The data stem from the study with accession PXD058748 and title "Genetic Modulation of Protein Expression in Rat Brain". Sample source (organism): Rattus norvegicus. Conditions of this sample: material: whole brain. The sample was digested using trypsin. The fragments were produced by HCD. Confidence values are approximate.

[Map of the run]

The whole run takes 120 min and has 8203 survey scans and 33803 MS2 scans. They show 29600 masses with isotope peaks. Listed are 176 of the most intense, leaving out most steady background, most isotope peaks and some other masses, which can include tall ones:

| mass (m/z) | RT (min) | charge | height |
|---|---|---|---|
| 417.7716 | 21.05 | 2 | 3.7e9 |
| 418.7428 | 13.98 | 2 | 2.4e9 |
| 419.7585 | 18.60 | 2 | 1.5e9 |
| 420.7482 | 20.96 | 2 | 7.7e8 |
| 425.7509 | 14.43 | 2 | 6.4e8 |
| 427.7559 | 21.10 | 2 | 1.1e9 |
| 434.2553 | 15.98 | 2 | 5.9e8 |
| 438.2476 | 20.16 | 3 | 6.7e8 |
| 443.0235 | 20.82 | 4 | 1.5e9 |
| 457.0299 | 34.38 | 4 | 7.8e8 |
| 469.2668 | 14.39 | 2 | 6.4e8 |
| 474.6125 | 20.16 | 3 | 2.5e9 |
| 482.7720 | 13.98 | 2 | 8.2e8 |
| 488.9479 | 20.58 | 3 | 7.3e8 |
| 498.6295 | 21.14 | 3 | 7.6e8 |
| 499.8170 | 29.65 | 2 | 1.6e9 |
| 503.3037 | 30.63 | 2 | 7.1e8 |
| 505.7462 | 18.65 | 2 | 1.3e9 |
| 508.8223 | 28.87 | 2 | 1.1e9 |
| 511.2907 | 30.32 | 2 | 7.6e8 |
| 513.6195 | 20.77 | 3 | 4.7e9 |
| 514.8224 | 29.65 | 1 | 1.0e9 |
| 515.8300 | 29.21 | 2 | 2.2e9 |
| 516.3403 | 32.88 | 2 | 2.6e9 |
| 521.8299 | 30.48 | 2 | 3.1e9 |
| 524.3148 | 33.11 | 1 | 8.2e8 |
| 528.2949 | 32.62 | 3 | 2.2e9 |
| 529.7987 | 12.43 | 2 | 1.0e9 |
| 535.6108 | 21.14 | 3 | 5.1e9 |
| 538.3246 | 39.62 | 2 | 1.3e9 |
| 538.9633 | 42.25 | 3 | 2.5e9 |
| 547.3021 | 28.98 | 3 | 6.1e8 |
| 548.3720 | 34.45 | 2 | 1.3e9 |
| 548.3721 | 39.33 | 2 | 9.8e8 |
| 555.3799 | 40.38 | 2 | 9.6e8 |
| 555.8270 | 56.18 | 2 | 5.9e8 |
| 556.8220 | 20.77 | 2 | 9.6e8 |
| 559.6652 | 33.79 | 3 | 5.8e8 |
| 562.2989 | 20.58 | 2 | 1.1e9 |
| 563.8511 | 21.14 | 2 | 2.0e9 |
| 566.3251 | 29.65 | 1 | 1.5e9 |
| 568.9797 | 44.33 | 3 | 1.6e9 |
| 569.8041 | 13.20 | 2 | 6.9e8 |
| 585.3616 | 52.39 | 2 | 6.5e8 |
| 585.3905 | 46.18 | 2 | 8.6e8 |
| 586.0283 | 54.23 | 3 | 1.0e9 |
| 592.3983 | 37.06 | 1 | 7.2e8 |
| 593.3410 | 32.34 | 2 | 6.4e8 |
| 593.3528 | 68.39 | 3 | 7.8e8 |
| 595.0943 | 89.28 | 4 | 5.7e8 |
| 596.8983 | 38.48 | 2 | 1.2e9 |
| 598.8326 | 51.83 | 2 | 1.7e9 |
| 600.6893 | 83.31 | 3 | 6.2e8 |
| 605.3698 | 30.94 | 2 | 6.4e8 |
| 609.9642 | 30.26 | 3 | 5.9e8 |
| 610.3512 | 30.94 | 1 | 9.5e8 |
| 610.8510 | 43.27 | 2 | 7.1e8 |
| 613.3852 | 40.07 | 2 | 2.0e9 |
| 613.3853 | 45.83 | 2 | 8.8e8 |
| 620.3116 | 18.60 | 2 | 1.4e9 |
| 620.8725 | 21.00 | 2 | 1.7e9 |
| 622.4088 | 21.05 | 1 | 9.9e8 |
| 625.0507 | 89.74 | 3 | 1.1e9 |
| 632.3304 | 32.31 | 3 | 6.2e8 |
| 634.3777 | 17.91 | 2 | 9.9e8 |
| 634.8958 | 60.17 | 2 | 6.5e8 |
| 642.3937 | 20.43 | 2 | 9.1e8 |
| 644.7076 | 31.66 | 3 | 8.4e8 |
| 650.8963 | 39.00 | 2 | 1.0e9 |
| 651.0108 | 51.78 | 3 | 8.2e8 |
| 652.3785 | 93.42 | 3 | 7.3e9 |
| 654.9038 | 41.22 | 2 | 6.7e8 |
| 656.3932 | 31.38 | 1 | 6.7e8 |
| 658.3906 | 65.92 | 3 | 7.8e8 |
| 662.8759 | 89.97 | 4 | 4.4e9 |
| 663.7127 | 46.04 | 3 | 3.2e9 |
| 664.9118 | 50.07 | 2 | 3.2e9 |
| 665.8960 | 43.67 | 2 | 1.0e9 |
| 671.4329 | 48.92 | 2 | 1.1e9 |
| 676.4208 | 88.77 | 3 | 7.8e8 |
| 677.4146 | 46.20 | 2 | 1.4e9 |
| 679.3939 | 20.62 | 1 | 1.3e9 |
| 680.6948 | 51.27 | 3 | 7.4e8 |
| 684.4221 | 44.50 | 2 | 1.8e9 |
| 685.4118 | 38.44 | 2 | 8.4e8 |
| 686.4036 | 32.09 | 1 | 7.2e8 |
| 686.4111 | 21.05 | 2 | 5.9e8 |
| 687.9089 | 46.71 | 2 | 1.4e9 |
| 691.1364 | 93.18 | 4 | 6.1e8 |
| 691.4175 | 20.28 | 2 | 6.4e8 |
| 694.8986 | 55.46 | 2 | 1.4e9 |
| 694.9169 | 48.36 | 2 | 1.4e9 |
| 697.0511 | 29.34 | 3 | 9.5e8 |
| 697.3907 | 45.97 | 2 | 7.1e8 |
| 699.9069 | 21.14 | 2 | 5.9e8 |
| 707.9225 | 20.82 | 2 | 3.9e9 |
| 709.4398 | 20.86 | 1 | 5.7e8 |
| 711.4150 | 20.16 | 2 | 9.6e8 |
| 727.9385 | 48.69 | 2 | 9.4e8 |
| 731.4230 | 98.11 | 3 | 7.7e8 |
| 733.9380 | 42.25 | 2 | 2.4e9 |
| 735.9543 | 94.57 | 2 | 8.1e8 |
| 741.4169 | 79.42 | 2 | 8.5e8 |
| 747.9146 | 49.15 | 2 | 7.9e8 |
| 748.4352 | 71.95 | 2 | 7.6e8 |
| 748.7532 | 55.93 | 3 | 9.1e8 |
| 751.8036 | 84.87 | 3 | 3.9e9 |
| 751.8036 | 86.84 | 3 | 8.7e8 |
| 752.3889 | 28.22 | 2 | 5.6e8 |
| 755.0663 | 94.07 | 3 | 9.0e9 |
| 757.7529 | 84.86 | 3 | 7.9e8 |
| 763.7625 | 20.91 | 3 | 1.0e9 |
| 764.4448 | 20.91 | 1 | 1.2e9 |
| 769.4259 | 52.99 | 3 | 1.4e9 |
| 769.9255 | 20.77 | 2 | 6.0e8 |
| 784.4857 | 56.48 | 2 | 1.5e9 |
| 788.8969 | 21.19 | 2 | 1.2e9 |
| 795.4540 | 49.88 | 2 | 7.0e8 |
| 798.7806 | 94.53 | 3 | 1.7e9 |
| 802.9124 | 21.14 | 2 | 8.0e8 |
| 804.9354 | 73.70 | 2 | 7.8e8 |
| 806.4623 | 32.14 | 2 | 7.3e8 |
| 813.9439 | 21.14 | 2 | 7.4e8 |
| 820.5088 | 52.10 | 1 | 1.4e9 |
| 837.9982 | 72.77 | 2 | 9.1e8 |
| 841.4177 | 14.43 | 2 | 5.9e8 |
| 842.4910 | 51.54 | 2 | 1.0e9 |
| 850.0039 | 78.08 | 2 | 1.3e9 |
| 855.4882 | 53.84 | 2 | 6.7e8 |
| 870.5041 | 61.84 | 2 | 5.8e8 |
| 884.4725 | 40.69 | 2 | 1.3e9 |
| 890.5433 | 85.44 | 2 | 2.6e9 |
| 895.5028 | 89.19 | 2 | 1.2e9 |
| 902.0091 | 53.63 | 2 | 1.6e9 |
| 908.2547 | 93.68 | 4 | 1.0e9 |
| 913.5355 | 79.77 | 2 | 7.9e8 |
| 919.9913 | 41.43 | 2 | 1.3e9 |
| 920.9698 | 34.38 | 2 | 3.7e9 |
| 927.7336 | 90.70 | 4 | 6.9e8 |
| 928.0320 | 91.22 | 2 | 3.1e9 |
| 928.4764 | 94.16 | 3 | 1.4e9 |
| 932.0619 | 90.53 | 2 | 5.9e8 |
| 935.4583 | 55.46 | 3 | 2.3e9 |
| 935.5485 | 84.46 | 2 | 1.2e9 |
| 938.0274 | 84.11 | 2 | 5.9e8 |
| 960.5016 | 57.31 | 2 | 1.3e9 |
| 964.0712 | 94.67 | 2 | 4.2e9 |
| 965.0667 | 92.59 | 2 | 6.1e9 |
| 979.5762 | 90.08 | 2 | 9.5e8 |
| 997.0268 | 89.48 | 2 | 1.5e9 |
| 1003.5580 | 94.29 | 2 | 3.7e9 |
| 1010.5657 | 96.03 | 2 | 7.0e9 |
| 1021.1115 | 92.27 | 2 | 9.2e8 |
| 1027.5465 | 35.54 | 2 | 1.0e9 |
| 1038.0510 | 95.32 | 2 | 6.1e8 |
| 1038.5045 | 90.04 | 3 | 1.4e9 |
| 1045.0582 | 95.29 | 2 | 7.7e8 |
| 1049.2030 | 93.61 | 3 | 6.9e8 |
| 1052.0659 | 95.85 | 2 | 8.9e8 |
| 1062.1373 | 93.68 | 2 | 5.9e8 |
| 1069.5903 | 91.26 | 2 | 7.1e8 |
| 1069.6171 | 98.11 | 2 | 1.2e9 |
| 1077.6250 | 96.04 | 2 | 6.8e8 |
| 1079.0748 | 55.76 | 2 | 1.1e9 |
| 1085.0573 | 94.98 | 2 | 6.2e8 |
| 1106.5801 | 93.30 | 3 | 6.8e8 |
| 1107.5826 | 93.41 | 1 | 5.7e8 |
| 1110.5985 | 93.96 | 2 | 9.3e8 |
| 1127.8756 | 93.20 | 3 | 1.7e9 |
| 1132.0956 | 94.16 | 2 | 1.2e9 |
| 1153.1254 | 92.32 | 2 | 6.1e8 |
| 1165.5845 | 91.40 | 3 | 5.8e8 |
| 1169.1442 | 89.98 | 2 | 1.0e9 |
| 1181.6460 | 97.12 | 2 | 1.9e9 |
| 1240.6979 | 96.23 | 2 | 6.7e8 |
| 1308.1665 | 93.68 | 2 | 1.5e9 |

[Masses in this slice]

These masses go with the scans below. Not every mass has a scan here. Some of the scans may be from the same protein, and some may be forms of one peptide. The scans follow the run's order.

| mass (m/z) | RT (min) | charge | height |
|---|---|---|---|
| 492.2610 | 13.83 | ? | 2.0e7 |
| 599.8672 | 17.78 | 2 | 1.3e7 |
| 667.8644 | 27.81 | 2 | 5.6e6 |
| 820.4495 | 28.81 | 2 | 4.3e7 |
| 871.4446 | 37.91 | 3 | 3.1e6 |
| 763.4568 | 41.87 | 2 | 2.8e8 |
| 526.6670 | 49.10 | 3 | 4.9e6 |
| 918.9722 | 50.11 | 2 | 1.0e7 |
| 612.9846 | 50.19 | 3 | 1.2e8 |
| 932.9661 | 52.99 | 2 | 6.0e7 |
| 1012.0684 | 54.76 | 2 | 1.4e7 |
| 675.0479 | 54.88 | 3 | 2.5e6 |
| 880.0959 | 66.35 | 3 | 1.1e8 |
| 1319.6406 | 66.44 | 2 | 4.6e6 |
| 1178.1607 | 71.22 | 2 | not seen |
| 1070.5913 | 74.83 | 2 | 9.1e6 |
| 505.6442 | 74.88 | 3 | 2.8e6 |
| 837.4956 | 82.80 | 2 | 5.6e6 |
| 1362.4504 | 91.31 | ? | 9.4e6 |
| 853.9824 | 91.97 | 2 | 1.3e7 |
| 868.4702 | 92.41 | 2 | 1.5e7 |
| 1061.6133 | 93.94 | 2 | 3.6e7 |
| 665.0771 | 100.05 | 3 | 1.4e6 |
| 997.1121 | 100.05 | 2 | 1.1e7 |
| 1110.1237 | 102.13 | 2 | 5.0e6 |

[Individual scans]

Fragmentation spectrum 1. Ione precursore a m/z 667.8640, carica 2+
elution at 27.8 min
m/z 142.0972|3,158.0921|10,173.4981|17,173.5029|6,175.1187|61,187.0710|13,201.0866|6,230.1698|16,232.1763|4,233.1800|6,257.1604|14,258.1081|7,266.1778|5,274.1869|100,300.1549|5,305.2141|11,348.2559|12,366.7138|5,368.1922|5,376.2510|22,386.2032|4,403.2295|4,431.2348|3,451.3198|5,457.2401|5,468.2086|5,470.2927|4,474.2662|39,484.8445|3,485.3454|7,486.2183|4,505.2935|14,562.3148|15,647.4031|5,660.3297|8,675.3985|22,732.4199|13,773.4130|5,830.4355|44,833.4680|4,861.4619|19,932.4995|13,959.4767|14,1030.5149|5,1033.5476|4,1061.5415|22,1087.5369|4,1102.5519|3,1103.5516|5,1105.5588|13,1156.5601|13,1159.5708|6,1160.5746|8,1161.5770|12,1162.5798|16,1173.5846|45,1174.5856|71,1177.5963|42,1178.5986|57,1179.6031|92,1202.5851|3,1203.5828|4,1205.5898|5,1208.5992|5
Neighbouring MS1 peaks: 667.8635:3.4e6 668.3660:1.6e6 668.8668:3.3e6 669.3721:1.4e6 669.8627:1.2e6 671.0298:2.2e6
Call: [TMTpro]-AEGLGEAEVR [99%]
From: WD repeat-containing protein 81 (Wdr81, D4A929)
Identified fragments:
274.19 y2
175.12 y1
830.44 y8
474.27 y4
376.25 b1
675.40 b4
1061.54 b8
861.46 b6
562.31 b3
959.48 y9
257.16 y2-NH3
505.29 b2
187.07 internal-EG
932.50 b7
732.42 b5
348.26 a1
305.21 tag ion
158.09 y1-NH3
660.33 y6
258.11 internal-GEA
201.09 internal-EA
300.15 internal-EGL
457.24 y4-NH3
647.40 a4
773.41 y7
833.47 a6
1033.55 a8
403.23 y3
386.20 y3-NH3

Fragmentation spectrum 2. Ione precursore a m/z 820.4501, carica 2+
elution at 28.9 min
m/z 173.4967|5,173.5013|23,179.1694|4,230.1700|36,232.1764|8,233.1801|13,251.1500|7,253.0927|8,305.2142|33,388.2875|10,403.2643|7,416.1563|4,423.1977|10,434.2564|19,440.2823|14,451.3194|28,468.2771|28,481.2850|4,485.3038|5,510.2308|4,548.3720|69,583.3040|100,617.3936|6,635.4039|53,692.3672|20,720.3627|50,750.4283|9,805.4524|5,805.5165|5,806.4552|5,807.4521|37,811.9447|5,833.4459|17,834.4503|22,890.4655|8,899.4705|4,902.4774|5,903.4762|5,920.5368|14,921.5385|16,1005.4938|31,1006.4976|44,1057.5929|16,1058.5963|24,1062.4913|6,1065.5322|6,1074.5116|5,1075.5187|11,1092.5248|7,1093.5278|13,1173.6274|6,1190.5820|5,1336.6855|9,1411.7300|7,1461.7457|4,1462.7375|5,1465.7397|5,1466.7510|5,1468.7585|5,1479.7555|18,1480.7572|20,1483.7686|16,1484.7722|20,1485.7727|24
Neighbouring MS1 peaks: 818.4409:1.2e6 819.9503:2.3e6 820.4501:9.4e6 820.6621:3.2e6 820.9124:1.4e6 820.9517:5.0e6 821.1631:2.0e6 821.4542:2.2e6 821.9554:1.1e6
Call: [TMTpro]-YDHLGDSPK[TMTpro] [99%]
From: NADH-ubiquinone oxidoreductase 75 kDa subunit, mitochondrial (Ndufs1, Q66HF1)
Identified fragments:
583.30 b2
548.37 y2
635.40 y3
720.36 b3
807.45 y5
305.21 tag ion
1005.49 b6
451.32 y1
468.28 b1
692.37 a3
833.45 b4
921.54 y6 isotope
1057.59 y7
920.54 y6
440.28 a1
423.20 internal-DHLG
750.43 y4
890.47 b5
253.09 internal-DH
1092.52 b7
251.15 internal-HL
617.39 y3-H2O
1074.51 b7-H2O
806.46 a4 isotope
805.45 a4

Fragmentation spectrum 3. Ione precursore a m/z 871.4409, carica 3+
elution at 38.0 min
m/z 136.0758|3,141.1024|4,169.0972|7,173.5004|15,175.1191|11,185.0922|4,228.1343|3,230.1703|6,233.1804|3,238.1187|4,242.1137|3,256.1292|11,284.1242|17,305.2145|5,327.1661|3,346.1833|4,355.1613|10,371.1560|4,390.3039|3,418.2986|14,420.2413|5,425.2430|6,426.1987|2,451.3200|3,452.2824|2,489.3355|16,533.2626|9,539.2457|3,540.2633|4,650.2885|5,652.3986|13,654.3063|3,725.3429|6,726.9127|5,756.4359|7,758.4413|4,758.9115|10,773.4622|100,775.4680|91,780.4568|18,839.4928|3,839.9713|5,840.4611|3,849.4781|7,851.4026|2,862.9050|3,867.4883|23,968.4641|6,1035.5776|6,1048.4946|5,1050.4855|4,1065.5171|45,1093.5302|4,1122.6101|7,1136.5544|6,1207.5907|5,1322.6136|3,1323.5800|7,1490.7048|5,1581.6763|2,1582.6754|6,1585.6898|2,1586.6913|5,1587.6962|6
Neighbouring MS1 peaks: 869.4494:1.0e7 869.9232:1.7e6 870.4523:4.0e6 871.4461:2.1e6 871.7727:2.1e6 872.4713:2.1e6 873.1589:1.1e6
Call: [TMTpro]-IAYQSPASPADAAPGSVANGHGGGR [99%]
From: Ubiquitin-associated protein 2 (Ubap2, A0A0G2JYI7)
Identified fragments:
1065.52 y12
867.49 b5
780.46 b4
284.12 internal-PAD
489.34 b2
418.30 b1
652.40 b3
256.13 internal-SPA
175.12 y1
355.16 internal-PADA
533.26 y12++
849.48 b5-H2O
1122.61 b8
968.46 y11
1136.55 y13
1035.58 b7
725.34 y8
305.21 tag ion
1207.59 y14
1490.70 y17
1048.49 y12-NH3
371.16 internal-SPAD
238.12 internal-SPA-H2O
346.18 y4
540.26 y6
136.08 Y immonium
654.31 y7
390.30 a1
242.11 internal-PGS
539.25 internal-PASPAD
1322.61 y15
839.49 a5
327.17 internal-ASPA
426.20 internal-PADAA
Probably co-isolated: [TMTpro]-DGSEASLEWSSDR, charge 2, m/z 871.91; its peaks: y5 650.29, b6 851.40, y9 1050.49, b8 1093.53, y12 1323.58

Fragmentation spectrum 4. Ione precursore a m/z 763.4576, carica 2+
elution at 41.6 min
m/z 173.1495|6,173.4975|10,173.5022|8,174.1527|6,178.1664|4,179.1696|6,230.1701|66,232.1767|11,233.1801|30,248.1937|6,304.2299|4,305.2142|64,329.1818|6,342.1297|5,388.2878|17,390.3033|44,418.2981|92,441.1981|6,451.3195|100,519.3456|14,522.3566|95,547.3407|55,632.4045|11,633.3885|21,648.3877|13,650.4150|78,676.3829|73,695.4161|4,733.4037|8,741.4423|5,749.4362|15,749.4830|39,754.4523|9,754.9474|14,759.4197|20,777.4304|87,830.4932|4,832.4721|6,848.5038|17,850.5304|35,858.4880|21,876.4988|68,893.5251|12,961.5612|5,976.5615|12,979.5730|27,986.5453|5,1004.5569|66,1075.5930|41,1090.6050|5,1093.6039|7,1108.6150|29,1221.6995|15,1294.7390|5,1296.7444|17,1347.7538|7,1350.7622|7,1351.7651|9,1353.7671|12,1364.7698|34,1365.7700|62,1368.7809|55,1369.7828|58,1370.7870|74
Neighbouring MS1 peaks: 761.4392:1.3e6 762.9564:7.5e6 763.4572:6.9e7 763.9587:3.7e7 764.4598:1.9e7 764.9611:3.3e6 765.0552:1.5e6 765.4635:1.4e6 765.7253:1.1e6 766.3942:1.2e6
Call: [TMTpro]-LEETVQAK[TMTpro] [99%]
From: Coronin-1A (Coro1a, Q91ZN1)
Identified fragments:
451.32 y1
522.36 y2
418.30 b1
777.43 b4
650.42 y3
676.38 b3
876.50 b5
1004.56 b6
305.21 tag ion
547.34 b2
390.30 a1
1075.59 b7
749.48 y4
850.53 y5
1108.62 y7
979.57 y6
633.39 y3-NH3
858.49 b5-H2O
759.42 b4-H2O
848.50 a5
749.44 a4
519.35 a2
754.95 p-NH3++
648.39 a3
976.56 a6
632.40 y3-H2O
754.45 p-H2O++
329.18 internal-TVQ
1090.61 y7-H2O
986.55 b6-H2O
961.56 y6-H2O

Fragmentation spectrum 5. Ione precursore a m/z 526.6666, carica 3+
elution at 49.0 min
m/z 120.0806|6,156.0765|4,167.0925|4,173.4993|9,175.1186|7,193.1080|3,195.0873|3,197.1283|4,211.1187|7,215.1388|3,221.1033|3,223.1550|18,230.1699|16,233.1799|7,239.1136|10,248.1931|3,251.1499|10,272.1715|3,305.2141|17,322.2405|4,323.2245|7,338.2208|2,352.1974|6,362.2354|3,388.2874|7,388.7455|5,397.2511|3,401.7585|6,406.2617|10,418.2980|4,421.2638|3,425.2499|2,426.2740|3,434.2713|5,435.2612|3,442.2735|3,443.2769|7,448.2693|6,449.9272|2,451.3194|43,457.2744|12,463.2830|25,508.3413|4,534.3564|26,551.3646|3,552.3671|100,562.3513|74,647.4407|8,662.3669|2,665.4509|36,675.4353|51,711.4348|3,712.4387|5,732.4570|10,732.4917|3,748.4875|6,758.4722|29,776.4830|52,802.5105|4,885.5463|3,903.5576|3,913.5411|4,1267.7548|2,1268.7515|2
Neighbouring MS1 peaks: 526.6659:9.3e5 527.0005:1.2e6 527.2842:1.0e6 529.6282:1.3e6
Call: [TMTpro]-TGVLTHITK[TMTpro] [99%]
From: Protocadherin Fat 2 (Fat2, O88277)
Identified fragments:
552.37 y2
562.35 b3
776.48 b5
675.44 b4
451.32 y1
665.45 y3
758.47 b5-H2O
534.36 a3
463.28 b2
223.16 internal-HI-CO
305.21 tag ion
457.27 b6++
239.11 internal-TH
251.15 internal-HI
406.26 b1
647.44 y3-H2O
443.28 y5-H2O++
211.12 internal-TH-CO
448.27 b6-H2O++
401.76 y4++
748.49 a5
352.20 internal-LTH
802.51 y4
197.13 internal-LT-H2O
913.54 b6
885.55 y5-H2O
215.14 internal-LT
903.56 y5
221.10 internal-TH-H2O

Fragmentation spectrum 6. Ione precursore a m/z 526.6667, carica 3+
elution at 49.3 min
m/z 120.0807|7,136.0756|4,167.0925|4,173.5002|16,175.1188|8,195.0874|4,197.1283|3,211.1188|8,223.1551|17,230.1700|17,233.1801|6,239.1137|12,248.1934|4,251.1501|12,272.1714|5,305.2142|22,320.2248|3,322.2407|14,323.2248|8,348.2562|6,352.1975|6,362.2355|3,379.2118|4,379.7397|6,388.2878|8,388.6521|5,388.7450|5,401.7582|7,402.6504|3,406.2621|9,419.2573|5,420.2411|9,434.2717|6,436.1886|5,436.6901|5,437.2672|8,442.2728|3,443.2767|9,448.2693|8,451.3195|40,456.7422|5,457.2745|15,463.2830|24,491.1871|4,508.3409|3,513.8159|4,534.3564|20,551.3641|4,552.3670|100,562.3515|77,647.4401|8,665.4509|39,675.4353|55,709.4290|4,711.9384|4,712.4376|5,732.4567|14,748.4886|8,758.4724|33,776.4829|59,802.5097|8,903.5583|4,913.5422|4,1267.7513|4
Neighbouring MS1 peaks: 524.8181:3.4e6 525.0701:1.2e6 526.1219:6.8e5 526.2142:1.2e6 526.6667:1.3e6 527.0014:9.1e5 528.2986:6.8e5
The same precursor as scan 5 and at about the same time. Shared peaks include that scan's b6, b6++, y1, y2, y3, y4, y4++ and y5.
Call: [TMTpro]-TGVLTHITK[TMTpro] [99%]
From: Protocadherin Fat 2 (Fat2, O88277)
Identified fragments:
552.37 y2
562.35 b3
776.48 b5
675.44 b4
451.32 y1
665.45 y3
758.47 b5-H2O
463.28 b2
305.21 tag ion
534.36 a3
223.16 internal-HI-CO
457.27 b6++
251.15 internal-HI
239.11 internal-TH
406.26 b1
443.28 y5-H2O++
448.27 b6-H2O++
748.49 a5
211.12 internal-TH-CO
647.44 y3-H2O
802.51 y4
401.76 y4++
352.20 internal-LTH
913.54 b6
903.56 y5
513.82 b7++

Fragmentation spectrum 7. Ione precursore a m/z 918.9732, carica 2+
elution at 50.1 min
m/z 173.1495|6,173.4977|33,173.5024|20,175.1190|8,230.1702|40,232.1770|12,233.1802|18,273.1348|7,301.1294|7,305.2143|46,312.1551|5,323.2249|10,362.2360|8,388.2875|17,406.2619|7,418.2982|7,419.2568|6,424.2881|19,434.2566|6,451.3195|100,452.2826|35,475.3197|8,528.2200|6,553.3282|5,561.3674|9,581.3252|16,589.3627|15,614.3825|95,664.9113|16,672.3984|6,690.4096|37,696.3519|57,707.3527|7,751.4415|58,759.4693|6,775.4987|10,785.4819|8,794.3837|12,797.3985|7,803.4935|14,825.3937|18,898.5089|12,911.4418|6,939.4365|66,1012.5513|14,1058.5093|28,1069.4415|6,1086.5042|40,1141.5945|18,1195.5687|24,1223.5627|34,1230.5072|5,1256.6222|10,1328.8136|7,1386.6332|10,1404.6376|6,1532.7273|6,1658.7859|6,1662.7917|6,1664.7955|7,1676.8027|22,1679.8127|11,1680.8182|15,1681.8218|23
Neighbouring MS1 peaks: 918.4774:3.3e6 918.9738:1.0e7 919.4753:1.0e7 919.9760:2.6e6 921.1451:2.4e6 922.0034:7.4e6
Call: [TMTpro]-FEDENFHYK[TMTpro] [99%]
From: Peptidyl-prolyl cis-trans isomerase D (Ppid, Q6DGG0)
Identified fragments:
451.32 y1
614.38 y2
939.44 b5
751.44 y3
696.35 b3
305.21 tag ion
1086.50 b6
452.28 b1
1223.56 b7
1058.51 a6
1195.57 a7
424.29 a1
1141.59 y6
825.39 b4
581.33 b2
1012.55 y5
898.51 y4
1386.63 b8
1256.62 y7
301.13 internal-HY
797.40 a4
273.13 internal-HY-CO
528.22 internal-ENFH
911.44 a5
553.33 a2

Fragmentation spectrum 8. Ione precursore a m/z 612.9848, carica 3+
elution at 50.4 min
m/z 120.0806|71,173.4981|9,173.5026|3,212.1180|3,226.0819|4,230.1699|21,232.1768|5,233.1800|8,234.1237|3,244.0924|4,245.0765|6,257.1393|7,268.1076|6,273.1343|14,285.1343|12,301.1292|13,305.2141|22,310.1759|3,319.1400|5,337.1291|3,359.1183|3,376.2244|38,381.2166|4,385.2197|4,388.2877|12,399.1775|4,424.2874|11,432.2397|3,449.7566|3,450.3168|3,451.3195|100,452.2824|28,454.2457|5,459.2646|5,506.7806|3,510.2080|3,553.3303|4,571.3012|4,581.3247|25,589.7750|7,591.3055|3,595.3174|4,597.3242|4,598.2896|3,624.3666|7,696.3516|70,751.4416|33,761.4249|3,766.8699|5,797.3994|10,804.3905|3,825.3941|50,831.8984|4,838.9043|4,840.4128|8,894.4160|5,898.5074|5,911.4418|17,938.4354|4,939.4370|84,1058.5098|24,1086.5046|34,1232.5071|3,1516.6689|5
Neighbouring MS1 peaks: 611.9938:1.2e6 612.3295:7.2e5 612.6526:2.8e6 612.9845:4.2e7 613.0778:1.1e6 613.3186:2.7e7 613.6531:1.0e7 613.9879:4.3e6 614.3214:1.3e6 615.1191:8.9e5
Same neutral mass as scan 7, in a different charge state and at about the same time. Recurring here: that scan's b2, b3, b4, b5, b6, y1, y3 and y4.
Call: [TMTpro]-FEDENFHYK[TMTpro] [99%]
From: Peptidyl-prolyl cis-trans isomerase D (Ppid, Q6DGG0)
Identified fragments:
451.32 y1
939.44 b5
120.08 F immonium
696.35 b3
825.39 b4
376.22 y3++
1086.50 b6
751.44 y3
452.28 b1
581.32 b2
1058.51 a6
305.21 tag ion
911.44 a5
273.13 internal-HY-CO
301.13 internal-HY
285.13 internal-FH
424.29 a1
797.40 a4
257.14 internal-FH-CO
245.08 internal-ED
898.51 y4
226.08 internal-EN-H2O
553.33 a2
244.09 internal-EN
399.18 internal-NFH
571.30 y6++
359.12 internal-DEN
506.78 y5++
449.76 y4++

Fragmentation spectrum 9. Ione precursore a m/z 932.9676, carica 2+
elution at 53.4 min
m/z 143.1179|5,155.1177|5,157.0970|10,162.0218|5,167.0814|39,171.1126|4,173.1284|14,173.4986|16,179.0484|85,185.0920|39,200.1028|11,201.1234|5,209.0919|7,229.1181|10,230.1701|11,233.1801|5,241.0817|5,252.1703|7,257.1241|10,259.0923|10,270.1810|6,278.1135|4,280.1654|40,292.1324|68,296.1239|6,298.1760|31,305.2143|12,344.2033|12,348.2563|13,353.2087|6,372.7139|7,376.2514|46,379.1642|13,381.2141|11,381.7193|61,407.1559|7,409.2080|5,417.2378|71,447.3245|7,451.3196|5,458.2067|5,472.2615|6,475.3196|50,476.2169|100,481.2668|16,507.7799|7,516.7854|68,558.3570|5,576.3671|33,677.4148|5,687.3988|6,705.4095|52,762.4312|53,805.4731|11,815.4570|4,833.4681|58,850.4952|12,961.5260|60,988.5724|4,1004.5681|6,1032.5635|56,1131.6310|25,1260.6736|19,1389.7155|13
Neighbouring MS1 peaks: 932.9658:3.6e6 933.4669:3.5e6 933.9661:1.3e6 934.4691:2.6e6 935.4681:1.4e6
Call: [TMTpro]-AVTEGAQAVEEPSIC[Carbamidomethyl] [99%]
From: NADH-ubiquinone oxidoreductase 75 kDa subunit, mitochondrial (Ndufs1, Q66HF1)
Identified fragments:
476.22 y4
179.05 y1
292.13 y2
961.53 b7
833.47 b6
1032.56 b8
762.43 b5
705.41 b4
475.32 b2
376.25 b1
280.17 internal-PSI-H2O
185.09 internal-PS
167.08 internal-PS-H2O
576.37 b3
298.18 internal-PSI
1131.63 b9
1260.67 b10
173.13 internal-VT-CO
1389.72 b11
379.16 y3
348.26 a1
305.21 tag ion
805.47 a6
200.10 internal-AQ
259.09 internal-EE
157.10 internal-PS-CO
257.12 internal-GAQ
229.12 internal-VE
447.32 a2
687.40 b4-H2O
1004.57 a8
201.12 internal-VT
143.12 internal-AV-CO
677.41 a4
558.36 b3-H2O
241.08 internal-EE-H2O
458.21 y4-H2O
171.11 internal-AV
815.46 b6-H2O

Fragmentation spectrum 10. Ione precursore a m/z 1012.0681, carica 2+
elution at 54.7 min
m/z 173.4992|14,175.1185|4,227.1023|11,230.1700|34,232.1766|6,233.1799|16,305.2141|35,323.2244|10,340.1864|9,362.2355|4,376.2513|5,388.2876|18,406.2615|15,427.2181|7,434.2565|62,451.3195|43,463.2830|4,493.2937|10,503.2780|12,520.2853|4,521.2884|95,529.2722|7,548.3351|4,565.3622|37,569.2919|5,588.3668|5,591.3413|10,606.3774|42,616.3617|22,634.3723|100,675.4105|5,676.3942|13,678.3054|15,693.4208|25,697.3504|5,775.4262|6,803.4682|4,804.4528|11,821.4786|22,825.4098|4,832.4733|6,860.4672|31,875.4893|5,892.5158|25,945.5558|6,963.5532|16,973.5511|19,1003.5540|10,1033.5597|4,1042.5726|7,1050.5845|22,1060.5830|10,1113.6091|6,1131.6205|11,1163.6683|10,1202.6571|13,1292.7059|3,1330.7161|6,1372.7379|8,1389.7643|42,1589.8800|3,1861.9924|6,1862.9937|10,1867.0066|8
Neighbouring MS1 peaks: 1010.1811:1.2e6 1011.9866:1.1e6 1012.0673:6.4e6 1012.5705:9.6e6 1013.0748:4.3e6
Call: [TMTpro]-ESLPELSAAQQNK[TMTpro] [99%]
From: COP9 (Constitutive photomorphogenic) homolog, subunit 7b (Arabidopsis thaliana) (Predicted), isoform CRA_b (Cops7b, A6JWJ3)
Identified fragments:
634.37 b3
521.29 b2
434.26 b1
451.32 y1
606.38 a3
1389.76 y10
565.36 y2
305.21 tag ion
860.47 b5
892.52 y5
693.42 y3
616.36 b3-H2O
821.48 y4
1050.58 y7
973.55 b6
963.55 y6
406.26 a1
1202.66 b9
676.39 y3-NH3
503.28 b2-H2O
804.45 y4-NH3
1131.62 b8
227.10 internal-PE
1060.58 b7
493.29 a2
1163.67 y8
1003.55 p-NH3++
340.19 internal-LPE
1372.74 y10-NH3
1042.57 b7-H2O
427.22 internal-SLPE
1330.72 b10
1113.61 b8-H2O
945.56 a6
832.47 a5
875.49 y5-NH3
569.29 internal-PELSAA
675.41 y3-H2O
548.34 y2-NH3
803.47 y4-H2O
1033.56 y7-NH3
1292.71 y9
1589.88 y12

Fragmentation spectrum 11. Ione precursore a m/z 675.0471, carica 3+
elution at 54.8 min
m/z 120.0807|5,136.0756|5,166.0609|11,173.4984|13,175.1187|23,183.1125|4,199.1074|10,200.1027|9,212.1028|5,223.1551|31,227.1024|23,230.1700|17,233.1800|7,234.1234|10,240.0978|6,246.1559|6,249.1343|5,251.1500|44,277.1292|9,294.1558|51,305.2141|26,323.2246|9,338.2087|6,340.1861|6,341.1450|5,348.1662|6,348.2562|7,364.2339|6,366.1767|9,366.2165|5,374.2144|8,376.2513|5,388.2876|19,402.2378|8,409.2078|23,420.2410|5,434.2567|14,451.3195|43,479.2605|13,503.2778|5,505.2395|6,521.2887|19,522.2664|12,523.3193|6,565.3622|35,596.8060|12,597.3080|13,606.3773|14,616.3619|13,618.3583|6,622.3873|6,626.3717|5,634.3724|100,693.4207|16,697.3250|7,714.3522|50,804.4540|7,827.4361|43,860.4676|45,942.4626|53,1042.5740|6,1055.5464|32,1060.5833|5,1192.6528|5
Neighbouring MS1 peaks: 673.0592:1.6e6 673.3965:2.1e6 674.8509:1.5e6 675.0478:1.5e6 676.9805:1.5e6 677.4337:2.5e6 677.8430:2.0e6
The same neutral mass as scan 10, in a different charge state and at about the same time. Recurring here: scan 10's b1, b2, b3, b5, b7, y1, y2 and y3.
Call: [TMTpro]-ESLPELSAAQQNK[TMTpro] [99%]
From: COP9 (Constitutive photomorphogenic) homolog, subunit 7b (Arabidopsis thaliana) (Predicted), isoform CRA_b (Cops7b, A6JWJ3)
Identified fragments:
634.37 b3
860.47 b5
451.32 y1
565.36 y2
305.21 tag ion
521.29 b2
693.42 y3
434.26 b1
606.38 a3
616.36 b3-H2O
804.45 y4-NH3
340.19 internal-LPE
1042.57 b7-H2O
503.28 b2-H2O
1060.58 b7

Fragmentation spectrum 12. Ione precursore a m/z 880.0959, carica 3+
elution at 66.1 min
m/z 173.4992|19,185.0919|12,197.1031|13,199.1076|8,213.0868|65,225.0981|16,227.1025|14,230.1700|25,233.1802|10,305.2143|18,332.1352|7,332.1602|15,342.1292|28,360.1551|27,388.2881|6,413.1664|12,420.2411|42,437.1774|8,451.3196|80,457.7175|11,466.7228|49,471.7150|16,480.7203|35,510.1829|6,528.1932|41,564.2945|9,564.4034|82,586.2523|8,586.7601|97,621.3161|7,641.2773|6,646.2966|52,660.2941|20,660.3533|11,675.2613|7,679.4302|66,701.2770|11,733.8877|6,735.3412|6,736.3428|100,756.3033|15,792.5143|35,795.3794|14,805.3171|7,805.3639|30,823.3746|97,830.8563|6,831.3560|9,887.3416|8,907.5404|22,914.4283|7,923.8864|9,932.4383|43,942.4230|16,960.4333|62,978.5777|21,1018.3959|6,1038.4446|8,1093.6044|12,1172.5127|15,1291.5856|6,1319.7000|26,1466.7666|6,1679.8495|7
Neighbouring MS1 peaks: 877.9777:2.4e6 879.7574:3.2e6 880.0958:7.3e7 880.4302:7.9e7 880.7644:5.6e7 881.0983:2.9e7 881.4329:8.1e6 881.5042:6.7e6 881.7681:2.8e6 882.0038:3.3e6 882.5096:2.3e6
Call: [TMTpro]-DGSGDSHPDFPEDADIDLK[TMTpro] [99%]
From: Peptidyl-prolyl cis-trans isomerase D (Ppid, Q6DGG0)
Identified fragments:
736.34 b5
823.37 b6
586.76 b9++
564.40 y2
451.32 y1
679.43 y3
213.09 internal-PD
960.43 b7
932.44 a7
420.24 b1
528.19 internal-PEDAD
792.51 y4
480.72 b7++
805.36 b6-H2O
342.13 internal-PED
360.16 internal-PDF
1319.70 y9
907.54 y5
978.58 y6
660.29 b10++
305.21 tag ion
942.42 b7-H2O
471.72 b7-H2O++
225.10 internal-SH
1172.51 b9
227.10 internal-PE
795.38 a6
197.10 internal-SH-CO
185.09 internal-PD-CO
1093.60 y7
413.17 internal-PEDA
660.35 y9++
701.28 internal-PDFPED
564.29 b3
923.89 b15++
831.36 b13++ isotope
199.11 internal-PE-CO
586.25 internal-PDFPE
437.18 internal-DSHP
621.32 b4
830.86 b13++
1466.77 y10
733.89 y10++
641.28 internal-PEDADI

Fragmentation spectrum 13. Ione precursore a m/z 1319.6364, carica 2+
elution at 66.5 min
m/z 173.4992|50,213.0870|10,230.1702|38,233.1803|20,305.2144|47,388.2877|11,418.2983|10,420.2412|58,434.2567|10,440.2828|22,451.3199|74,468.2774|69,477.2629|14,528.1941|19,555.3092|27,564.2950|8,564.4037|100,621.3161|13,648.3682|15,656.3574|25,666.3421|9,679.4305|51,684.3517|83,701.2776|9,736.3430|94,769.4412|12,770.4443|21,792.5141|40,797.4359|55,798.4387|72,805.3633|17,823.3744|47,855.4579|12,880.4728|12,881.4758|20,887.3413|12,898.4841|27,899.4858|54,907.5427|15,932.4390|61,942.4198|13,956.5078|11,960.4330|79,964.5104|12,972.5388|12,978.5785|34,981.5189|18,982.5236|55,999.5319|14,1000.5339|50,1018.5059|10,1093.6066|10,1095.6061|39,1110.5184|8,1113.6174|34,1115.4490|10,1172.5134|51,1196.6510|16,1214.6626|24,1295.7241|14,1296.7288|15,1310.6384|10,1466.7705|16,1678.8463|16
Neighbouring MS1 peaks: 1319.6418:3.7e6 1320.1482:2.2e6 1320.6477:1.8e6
Same neutral mass as scan 12, in a different charge state and at about the same time. Recurring here: scan 12's y1, y2, y3, y4, y5, y6, y7 and y10.
Call: [TMTpro]-DGSGDSHPDFPEDADIDLK[TMTpro] [99%]
From: Peptidyl-prolyl cis-trans isomerase D (Ppid, Q6DGG0)
Identified fragments:
564.40 y2
736.34 b5
960.43 b7
451.32 y1
932.44 a7
420.24 b1
1172.51 b9
679.43 y3
305.21 tag ion
823.37 b6
792.51 y4
978.58 y6
528.19 internal-PEDAD
805.36 b6-H2O
1466.77 y10
1678.85 y12
907.54 y5
477.26 b2
621.32 b4
942.42 b7-H2O
1310.64 p-H2O++
1093.61 y7
701.28 internal-PDFPED
564.30 b3

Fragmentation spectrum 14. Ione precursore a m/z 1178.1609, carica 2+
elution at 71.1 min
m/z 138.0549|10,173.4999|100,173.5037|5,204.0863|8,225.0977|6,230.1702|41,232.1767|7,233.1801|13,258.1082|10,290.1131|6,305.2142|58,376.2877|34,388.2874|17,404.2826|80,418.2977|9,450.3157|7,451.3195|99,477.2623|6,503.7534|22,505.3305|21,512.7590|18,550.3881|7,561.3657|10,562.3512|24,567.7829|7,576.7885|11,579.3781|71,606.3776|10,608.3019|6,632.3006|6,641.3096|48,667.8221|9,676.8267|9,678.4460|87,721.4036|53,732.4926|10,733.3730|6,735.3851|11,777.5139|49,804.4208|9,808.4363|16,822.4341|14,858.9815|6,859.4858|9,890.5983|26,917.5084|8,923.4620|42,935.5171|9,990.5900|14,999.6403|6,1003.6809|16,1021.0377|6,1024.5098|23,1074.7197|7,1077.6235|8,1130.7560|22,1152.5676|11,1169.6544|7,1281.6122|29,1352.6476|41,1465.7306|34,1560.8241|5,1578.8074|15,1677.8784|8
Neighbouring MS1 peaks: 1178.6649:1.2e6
Call: [TMTpro]-VTTDSDTQEAIIVVQK[TMTpro] [99%]
From: Cadherin-22 (Cdh22, Q63315)
Identified fragments:
451.32 y1
678.45 y3
404.28 b1
579.38 y2
305.21 tag ion
721.40 b4
777.51 y4
923.46 b6
1352.65 b10
376.29 a1
1465.73 b11
1281.61 b9
890.60 y5
562.35 y2-NH3
1024.51 b7
505.33 b2
808.44 b5
1003.68 y6
1578.81 b12
1152.57 b8
258.11 internal-QE
561.37 y2-H2O
606.38 b3
1677.88 b13
1169.65 p-NH3++
1074.72 y7

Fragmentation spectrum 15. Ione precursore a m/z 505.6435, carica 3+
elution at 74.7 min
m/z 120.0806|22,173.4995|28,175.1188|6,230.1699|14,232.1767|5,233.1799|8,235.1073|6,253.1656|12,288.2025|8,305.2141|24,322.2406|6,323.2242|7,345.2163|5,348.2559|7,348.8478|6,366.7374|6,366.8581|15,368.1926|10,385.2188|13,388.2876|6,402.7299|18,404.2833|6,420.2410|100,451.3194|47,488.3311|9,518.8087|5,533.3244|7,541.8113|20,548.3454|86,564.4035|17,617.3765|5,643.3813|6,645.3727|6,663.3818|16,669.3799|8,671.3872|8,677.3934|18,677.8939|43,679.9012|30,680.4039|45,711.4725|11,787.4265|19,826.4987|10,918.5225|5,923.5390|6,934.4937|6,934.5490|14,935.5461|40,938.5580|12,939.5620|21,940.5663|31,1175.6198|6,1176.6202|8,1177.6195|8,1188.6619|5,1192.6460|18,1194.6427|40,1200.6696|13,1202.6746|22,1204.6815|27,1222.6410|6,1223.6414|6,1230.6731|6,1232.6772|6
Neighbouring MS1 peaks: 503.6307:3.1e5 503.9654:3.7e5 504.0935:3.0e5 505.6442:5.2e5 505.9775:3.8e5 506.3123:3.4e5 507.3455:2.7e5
Call: [TMTpro]-DLRDFLK[TMTpro] [95%]
From: Collagen alpha-3(VI) chain (Col6a3, A0A8I6AHL9)
Identified fragments:
420.24 b1
548.35 y6++
451.32 y1
305.21 tag ion
120.08 F immonium
787.43 b4-NH3
402.73 b4++
564.40 y2
385.22 internal-LRD
711.47 y3
826.50 y4
533.32 b2
934.49 b5-NH3
345.22 b3++

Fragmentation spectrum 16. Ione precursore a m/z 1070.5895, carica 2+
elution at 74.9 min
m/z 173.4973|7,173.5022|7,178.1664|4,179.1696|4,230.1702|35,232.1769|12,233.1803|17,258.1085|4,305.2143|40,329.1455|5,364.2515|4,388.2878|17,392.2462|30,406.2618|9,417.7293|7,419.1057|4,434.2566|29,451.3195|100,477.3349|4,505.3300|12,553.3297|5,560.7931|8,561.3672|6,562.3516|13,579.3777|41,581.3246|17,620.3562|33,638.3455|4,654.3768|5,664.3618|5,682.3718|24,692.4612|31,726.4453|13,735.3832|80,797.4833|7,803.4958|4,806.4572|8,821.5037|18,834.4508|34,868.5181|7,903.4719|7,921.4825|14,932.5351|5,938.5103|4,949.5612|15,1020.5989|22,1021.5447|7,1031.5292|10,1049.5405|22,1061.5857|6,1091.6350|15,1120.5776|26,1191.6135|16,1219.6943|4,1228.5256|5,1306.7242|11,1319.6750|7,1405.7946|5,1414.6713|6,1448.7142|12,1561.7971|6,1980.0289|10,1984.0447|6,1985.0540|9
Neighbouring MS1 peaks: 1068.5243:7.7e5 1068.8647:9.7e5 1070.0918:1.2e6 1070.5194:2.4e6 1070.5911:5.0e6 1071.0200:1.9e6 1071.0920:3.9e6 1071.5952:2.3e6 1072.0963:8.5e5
Call: [TMTpro]-SLDDVSQAAQELQK[TMTpro] [99%]
From: Collagen alpha-3(VI) chain (Col6a3, A0A8I6AHL9)
Identified fragments:
451.32 y1
735.38 b4
579.38 y2
305.21 tag ion
834.45 b5
620.36 b3
692.46 y3
392.25 b1
1120.58 b8
1049.54 b7
1020.60 y6
821.50 y4
1191.61 b9
949.56 y5
1091.64 y7
921.48 b6
562.35 y2-NH3
505.33 b2
1448.71 b11
1306.72 y9
1031.53 b7-H2O
806.46 a5
1021.54 a7
903.47 b6-H2O
1319.68 b10
561.37 y2-H2O
1061.59 p-H2O++
1561.80 b12
329.15 internal-AQE
1405.79 y10
932.54 y5-NH3
477.33 a2
1219.69 y8
364.25 a1
803.50 y4-H2O
258.11 internal-QE

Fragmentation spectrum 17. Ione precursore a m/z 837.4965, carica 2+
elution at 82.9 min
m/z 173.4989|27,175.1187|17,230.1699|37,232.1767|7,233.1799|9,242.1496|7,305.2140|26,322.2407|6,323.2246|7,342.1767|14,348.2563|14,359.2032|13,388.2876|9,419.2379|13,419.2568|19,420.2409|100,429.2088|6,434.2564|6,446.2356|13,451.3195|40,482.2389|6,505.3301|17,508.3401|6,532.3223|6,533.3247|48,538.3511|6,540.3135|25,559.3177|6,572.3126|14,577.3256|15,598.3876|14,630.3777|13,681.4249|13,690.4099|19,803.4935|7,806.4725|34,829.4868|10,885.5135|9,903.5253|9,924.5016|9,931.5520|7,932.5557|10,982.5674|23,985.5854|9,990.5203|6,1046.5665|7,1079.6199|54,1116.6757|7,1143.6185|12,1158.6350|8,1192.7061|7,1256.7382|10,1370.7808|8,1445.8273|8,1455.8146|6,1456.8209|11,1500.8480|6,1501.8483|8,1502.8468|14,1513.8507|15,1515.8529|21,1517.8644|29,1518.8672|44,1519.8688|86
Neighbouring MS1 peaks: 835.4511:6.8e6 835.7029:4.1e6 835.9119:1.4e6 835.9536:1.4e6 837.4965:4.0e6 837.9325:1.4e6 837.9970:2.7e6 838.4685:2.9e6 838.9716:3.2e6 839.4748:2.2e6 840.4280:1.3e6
Call: [TMTpro]-NGTILQLAISPSR [90%]
From: Engulfment and cell motility 2 (Elmo2, A0A8I6G6K9)
Identified fragments:
305.21 tag ion
419.26 b1
690.41 b4
175.12 y1
577.33 b3
342.18 y3-NH3
446.24 y4
359.20 y3
931.55 b6
803.49 b5
429.21 y4-NH3
559.32 y5

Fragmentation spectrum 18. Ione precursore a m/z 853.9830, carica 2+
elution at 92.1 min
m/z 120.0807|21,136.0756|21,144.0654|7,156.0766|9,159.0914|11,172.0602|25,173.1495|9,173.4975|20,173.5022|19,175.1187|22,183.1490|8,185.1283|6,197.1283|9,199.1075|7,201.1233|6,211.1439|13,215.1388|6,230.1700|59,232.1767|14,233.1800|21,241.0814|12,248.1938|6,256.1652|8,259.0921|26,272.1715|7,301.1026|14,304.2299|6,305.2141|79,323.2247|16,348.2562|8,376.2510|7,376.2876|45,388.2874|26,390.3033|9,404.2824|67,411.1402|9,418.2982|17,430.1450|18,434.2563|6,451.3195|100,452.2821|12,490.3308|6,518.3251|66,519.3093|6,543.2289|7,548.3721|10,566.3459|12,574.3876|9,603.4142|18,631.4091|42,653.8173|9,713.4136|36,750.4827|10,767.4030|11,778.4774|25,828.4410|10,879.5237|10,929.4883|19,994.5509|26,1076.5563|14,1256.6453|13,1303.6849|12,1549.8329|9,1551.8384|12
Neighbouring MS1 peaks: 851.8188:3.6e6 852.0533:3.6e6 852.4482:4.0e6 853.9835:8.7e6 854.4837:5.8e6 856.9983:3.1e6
Call: [TMTpro]-VNLFTDFDK[TMTpro] [99%]
From: Eukaryotic translation initiation factor 3 subunit B (Eif3b, Q4G061)
Identified fragments:
451.32 y1
305.21 tag ion
404.28 b1
518.33 b2
376.29 a1
631.41 b3
713.41 y3
994.55 b6
778.48 b4
120.08 F immonium
929.49 y5
603.41 a3
1076.56 y6
1256.65 b8
566.35 y2
1303.68 y8
750.48 a4
828.44 y4
879.52 b5
490.33 a2

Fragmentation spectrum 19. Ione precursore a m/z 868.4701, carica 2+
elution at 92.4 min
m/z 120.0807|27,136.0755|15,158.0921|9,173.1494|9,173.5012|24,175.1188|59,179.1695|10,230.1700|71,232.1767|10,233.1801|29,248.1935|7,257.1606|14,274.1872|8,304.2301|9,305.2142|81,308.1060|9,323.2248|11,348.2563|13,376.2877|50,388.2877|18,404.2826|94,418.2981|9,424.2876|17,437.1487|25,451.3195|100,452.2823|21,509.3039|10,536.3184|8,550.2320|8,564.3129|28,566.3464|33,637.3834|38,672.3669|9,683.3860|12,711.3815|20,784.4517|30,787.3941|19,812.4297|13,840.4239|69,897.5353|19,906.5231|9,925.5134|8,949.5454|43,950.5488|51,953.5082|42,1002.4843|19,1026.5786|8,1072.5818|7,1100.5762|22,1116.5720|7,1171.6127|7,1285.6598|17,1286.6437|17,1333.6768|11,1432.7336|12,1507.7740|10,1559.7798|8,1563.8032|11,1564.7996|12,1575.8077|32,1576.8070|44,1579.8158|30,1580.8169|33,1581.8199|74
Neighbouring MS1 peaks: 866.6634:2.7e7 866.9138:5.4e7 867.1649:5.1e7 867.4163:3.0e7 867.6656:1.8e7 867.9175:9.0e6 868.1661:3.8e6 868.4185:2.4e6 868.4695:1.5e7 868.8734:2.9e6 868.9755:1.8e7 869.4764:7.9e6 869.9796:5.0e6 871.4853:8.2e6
Call: [TMTpro]-FGYDTNLFTVVR [99%]
From: Centrosomal protein 170 (Cep170, A0A0G2K315)
Identified fragments:
305.21 tag ion
175.12 y1
950.55 y8 isotope
949.55 y8
120.08 F immonium
452.28 b1
787.39 b4
1002.48 b6
424.29 a1
136.08 Y immonium
257.16 y2-NH3
509.30 b2
158.09 y1-NH3
672.37 b3
274.19 y2

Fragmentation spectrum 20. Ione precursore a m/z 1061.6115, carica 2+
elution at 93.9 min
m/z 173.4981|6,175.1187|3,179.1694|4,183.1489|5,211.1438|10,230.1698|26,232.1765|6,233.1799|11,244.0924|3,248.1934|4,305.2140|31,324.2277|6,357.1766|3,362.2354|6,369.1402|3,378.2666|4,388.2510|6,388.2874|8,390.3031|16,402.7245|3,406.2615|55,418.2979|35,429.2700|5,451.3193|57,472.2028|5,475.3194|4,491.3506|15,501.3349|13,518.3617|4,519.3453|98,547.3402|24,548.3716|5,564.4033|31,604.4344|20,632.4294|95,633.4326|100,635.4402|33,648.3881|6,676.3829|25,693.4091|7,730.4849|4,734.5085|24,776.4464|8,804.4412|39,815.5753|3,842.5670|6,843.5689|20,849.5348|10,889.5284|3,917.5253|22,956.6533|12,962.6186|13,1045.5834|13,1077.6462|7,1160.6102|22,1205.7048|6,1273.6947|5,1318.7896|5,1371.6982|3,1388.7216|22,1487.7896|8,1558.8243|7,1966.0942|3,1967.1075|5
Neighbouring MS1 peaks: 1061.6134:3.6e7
Call: [TMTpro]-LEEQLQDLDVALK[TMTpro] [99%]
From: Remodeling and spacing factor 1 (Rsf1, D3ZGQ8)
Identified fragments:
519.35 a2
451.32 y1
804.44 b4
418.30 b1
635.44 y3
564.40 y2
305.21 tag ion
676.38 b3
547.34 b2
734.51 y4
1388.72 b9
917.53 b5
1160.61 b7
390.30 a1
962.62 y6
1045.58 b6
849.53 y5
1487.79 b10
776.45 a4
1077.65 y7
1558.82 b11
648.39 a3
1205.70 y8
1318.79 y9
472.20 internal-QDLD
1273.69 b8
889.53 a5
357.18 internal-LQD
1371.70 b9-NH3
244.09 internal-QD

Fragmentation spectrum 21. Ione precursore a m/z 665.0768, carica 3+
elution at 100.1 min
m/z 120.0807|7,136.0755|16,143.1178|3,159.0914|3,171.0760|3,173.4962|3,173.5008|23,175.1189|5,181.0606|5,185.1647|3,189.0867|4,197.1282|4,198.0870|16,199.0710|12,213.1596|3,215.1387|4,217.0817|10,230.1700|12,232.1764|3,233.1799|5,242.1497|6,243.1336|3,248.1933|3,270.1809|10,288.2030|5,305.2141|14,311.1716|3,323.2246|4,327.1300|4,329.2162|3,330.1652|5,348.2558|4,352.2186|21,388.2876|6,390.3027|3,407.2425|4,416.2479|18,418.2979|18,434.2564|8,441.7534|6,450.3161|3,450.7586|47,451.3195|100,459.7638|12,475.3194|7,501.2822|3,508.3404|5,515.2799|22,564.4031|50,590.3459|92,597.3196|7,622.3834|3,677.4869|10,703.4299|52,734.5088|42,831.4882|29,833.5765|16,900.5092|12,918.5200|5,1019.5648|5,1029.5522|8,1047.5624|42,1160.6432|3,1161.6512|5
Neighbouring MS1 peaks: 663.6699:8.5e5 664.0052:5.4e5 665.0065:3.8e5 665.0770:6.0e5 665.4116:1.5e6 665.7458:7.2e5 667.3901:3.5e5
Call: [TMTpro]-IGDLQSEIVGLLK[TMTpro] [99%]
From: Collagen alpha-3(VI) chain (Col6a3, A0A8I6AHL9)
Identified fragments:
451.32 y1
590.35 b3
703.43 b4
564.40 y2
734.51 y4
1047.56 b7
831.49 b5
418.30 b1
833.58 y5
305.21 tag ion
900.51 b6-H2O
199.07 internal-SE-H2O
217.08 internal-SE
677.49 y3
270.18 internal-IVG
1029.55 b7-H2O
475.32 b2
242.15 internal-LQ
918.52 b6
330.17 internal-SEI
1019.56 a7
189.09 internal-SE-CO
215.14 internal-EI-CO
185.16 internal-IV-CO
390.30 a1
213.16 internal-IV
1160.64 b8
243.13 internal-EI

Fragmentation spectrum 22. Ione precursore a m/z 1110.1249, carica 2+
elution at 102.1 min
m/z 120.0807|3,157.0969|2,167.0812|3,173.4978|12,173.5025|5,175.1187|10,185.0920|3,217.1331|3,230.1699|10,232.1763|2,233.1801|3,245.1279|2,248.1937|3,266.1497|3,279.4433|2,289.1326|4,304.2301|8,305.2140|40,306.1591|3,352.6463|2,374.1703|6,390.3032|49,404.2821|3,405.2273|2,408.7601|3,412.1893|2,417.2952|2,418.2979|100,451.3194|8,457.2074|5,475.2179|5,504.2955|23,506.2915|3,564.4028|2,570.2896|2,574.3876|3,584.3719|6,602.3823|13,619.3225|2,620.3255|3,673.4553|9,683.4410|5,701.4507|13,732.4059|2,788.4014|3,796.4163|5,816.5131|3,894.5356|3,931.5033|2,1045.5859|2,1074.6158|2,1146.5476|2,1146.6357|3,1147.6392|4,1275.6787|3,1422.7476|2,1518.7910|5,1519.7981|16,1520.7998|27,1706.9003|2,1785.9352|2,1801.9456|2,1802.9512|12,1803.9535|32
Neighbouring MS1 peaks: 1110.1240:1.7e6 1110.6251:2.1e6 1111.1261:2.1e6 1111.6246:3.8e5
Call: [TMTpro]-LPSVPFETIQALDVVMR [99%]
From: Protein argonaute-2 (Ago2, Q9QZ81)
Identified fragments:
418.30 b1
390.30 a1
305.21 tag ion
504.30 y4
602.38 b3
701.45 b4
175.12 y1
673.46 a4
374.17 internal-PFE
584.37 b3-H2O
475.22 internal-PFET
683.44 b4-H2O
1518.79 y13
289.13 y2-NH3
217.13 internal-PF-CO
120.08 F immonium
306.16 y2
185.09 internal-PS
574.39 a3
167.08 internal-PS-H2O
245.13 internal-PF
405.23 y3
619.32 y5
1801.95 y16
732.41 y6
1074.62 b7
931.50 y8
157.10 internal-PS-CO

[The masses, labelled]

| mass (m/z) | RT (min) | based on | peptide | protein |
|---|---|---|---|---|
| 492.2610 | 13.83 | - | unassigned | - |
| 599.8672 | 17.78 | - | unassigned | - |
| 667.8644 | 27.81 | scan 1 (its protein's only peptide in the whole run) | [TMTpro]-AEGLGEAEVR | Wdr81 (rests on one peptide) |
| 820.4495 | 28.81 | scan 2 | [TMTpro]-YDHLGDSPK[TMTpro] | Ndufs1 |
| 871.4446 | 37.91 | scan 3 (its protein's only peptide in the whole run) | [TMTpro]-IAYQSPASPADAAPGSVANGHGGGR | Ubap2 (rests on one peptide) |
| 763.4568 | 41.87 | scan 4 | [TMTpro]-LEETVQAK[TMTpro] | Coro1a |
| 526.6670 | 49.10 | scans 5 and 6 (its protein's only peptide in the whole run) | [TMTpro]-TGVLTHITK[TMTpro] | Fat2 (rests on one peptide) |
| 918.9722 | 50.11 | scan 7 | [TMTpro]-FEDENFHYK[TMTpro] | Ppid |
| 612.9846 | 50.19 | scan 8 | [TMTpro]-FEDENFHYK[TMTpro] | Ppid |
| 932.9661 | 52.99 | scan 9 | [TMTpro]-AVTEGAQAVEEPSIC[Carbamidomethyl] | Ndufs1 |
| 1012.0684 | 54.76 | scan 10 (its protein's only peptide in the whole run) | [TMTpro]-ESLPELSAAQQNK[TMTpro] | Cops7b (rests on one peptide) |
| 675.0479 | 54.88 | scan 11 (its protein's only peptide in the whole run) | [TMTpro]-ESLPELSAAQQNK[TMTpro] | Cops7b (rests on one peptide) |
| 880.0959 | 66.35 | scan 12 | [TMTpro]-DGSGDSHPDFPEDADIDLK[TMTpro] | Ppid |
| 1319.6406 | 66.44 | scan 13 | [TMTpro]-DGSGDSHPDFPEDADIDLK[TMTpro] | Ppid |
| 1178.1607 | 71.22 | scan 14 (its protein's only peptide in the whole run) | [TMTpro]-VTTDSDTQEAIIVVQK[TMTpro] | Cdh22 (rests on one peptide) |
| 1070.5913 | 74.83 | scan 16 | [TMTpro]-SLDDVSQAAQELQK[TMTpro] | Col6a3 |
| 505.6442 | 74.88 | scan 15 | [TMTpro]-DLRDFLK[TMTpro] | Col6a3 |
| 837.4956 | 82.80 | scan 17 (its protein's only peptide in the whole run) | [TMTpro]-NGTILQLAISPSR | Elmo2 (rests on one peptide) |
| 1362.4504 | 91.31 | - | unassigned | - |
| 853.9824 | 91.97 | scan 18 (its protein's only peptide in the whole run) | [TMTpro]-VNLFTDFDK[TMTpro] | Eif3b (rests on one peptide) |
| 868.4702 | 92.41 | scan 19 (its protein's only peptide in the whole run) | [TMTpro]-FGYDTNLFTVVR | Cep170 (rests on one peptide) |
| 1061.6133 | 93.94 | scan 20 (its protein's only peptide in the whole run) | [TMTpro]-LEEQLQDLDVALK[TMTpro] | Rsf1 (rests on one peptide) |
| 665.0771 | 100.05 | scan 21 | [TMTpro]-IGDLQSEIVGLLK[TMTpro] | Col6a3 |
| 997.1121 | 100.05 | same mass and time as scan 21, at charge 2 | [TMTpro]-IGDLQSEIVGLLK[TMTpro] | Col6a3 |
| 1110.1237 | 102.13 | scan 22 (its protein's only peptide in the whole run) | [TMTpro]-LPSVPFETIQALDVVMR | Ago2 (rests on one peptide) |

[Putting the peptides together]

- Scans 2 and 9: 2 peptides of NADH-ubiquinone oxidoreductase 75 kDa subunit, mitochondrial (Ndufs1, Q66HF1). These scans cover residues 442-450 and 713-727 of its 727 residues.
- Scans 7, 8, 12 and 13: 2 peptides of Peptidyl-prolyl cis-trans isomerase D (Ppid, Q6DGG0). These scans cover residues 103-111 and 196-214 of its 370 residues.
- Scans 15, 16 and 21: 3 peptides of Collagen alpha-3(VI) chain (Col6a3, A0A8I6AHL9). These scans cover residues 561-574, 1002-1014 and 2570-2576 of its 3316 residues.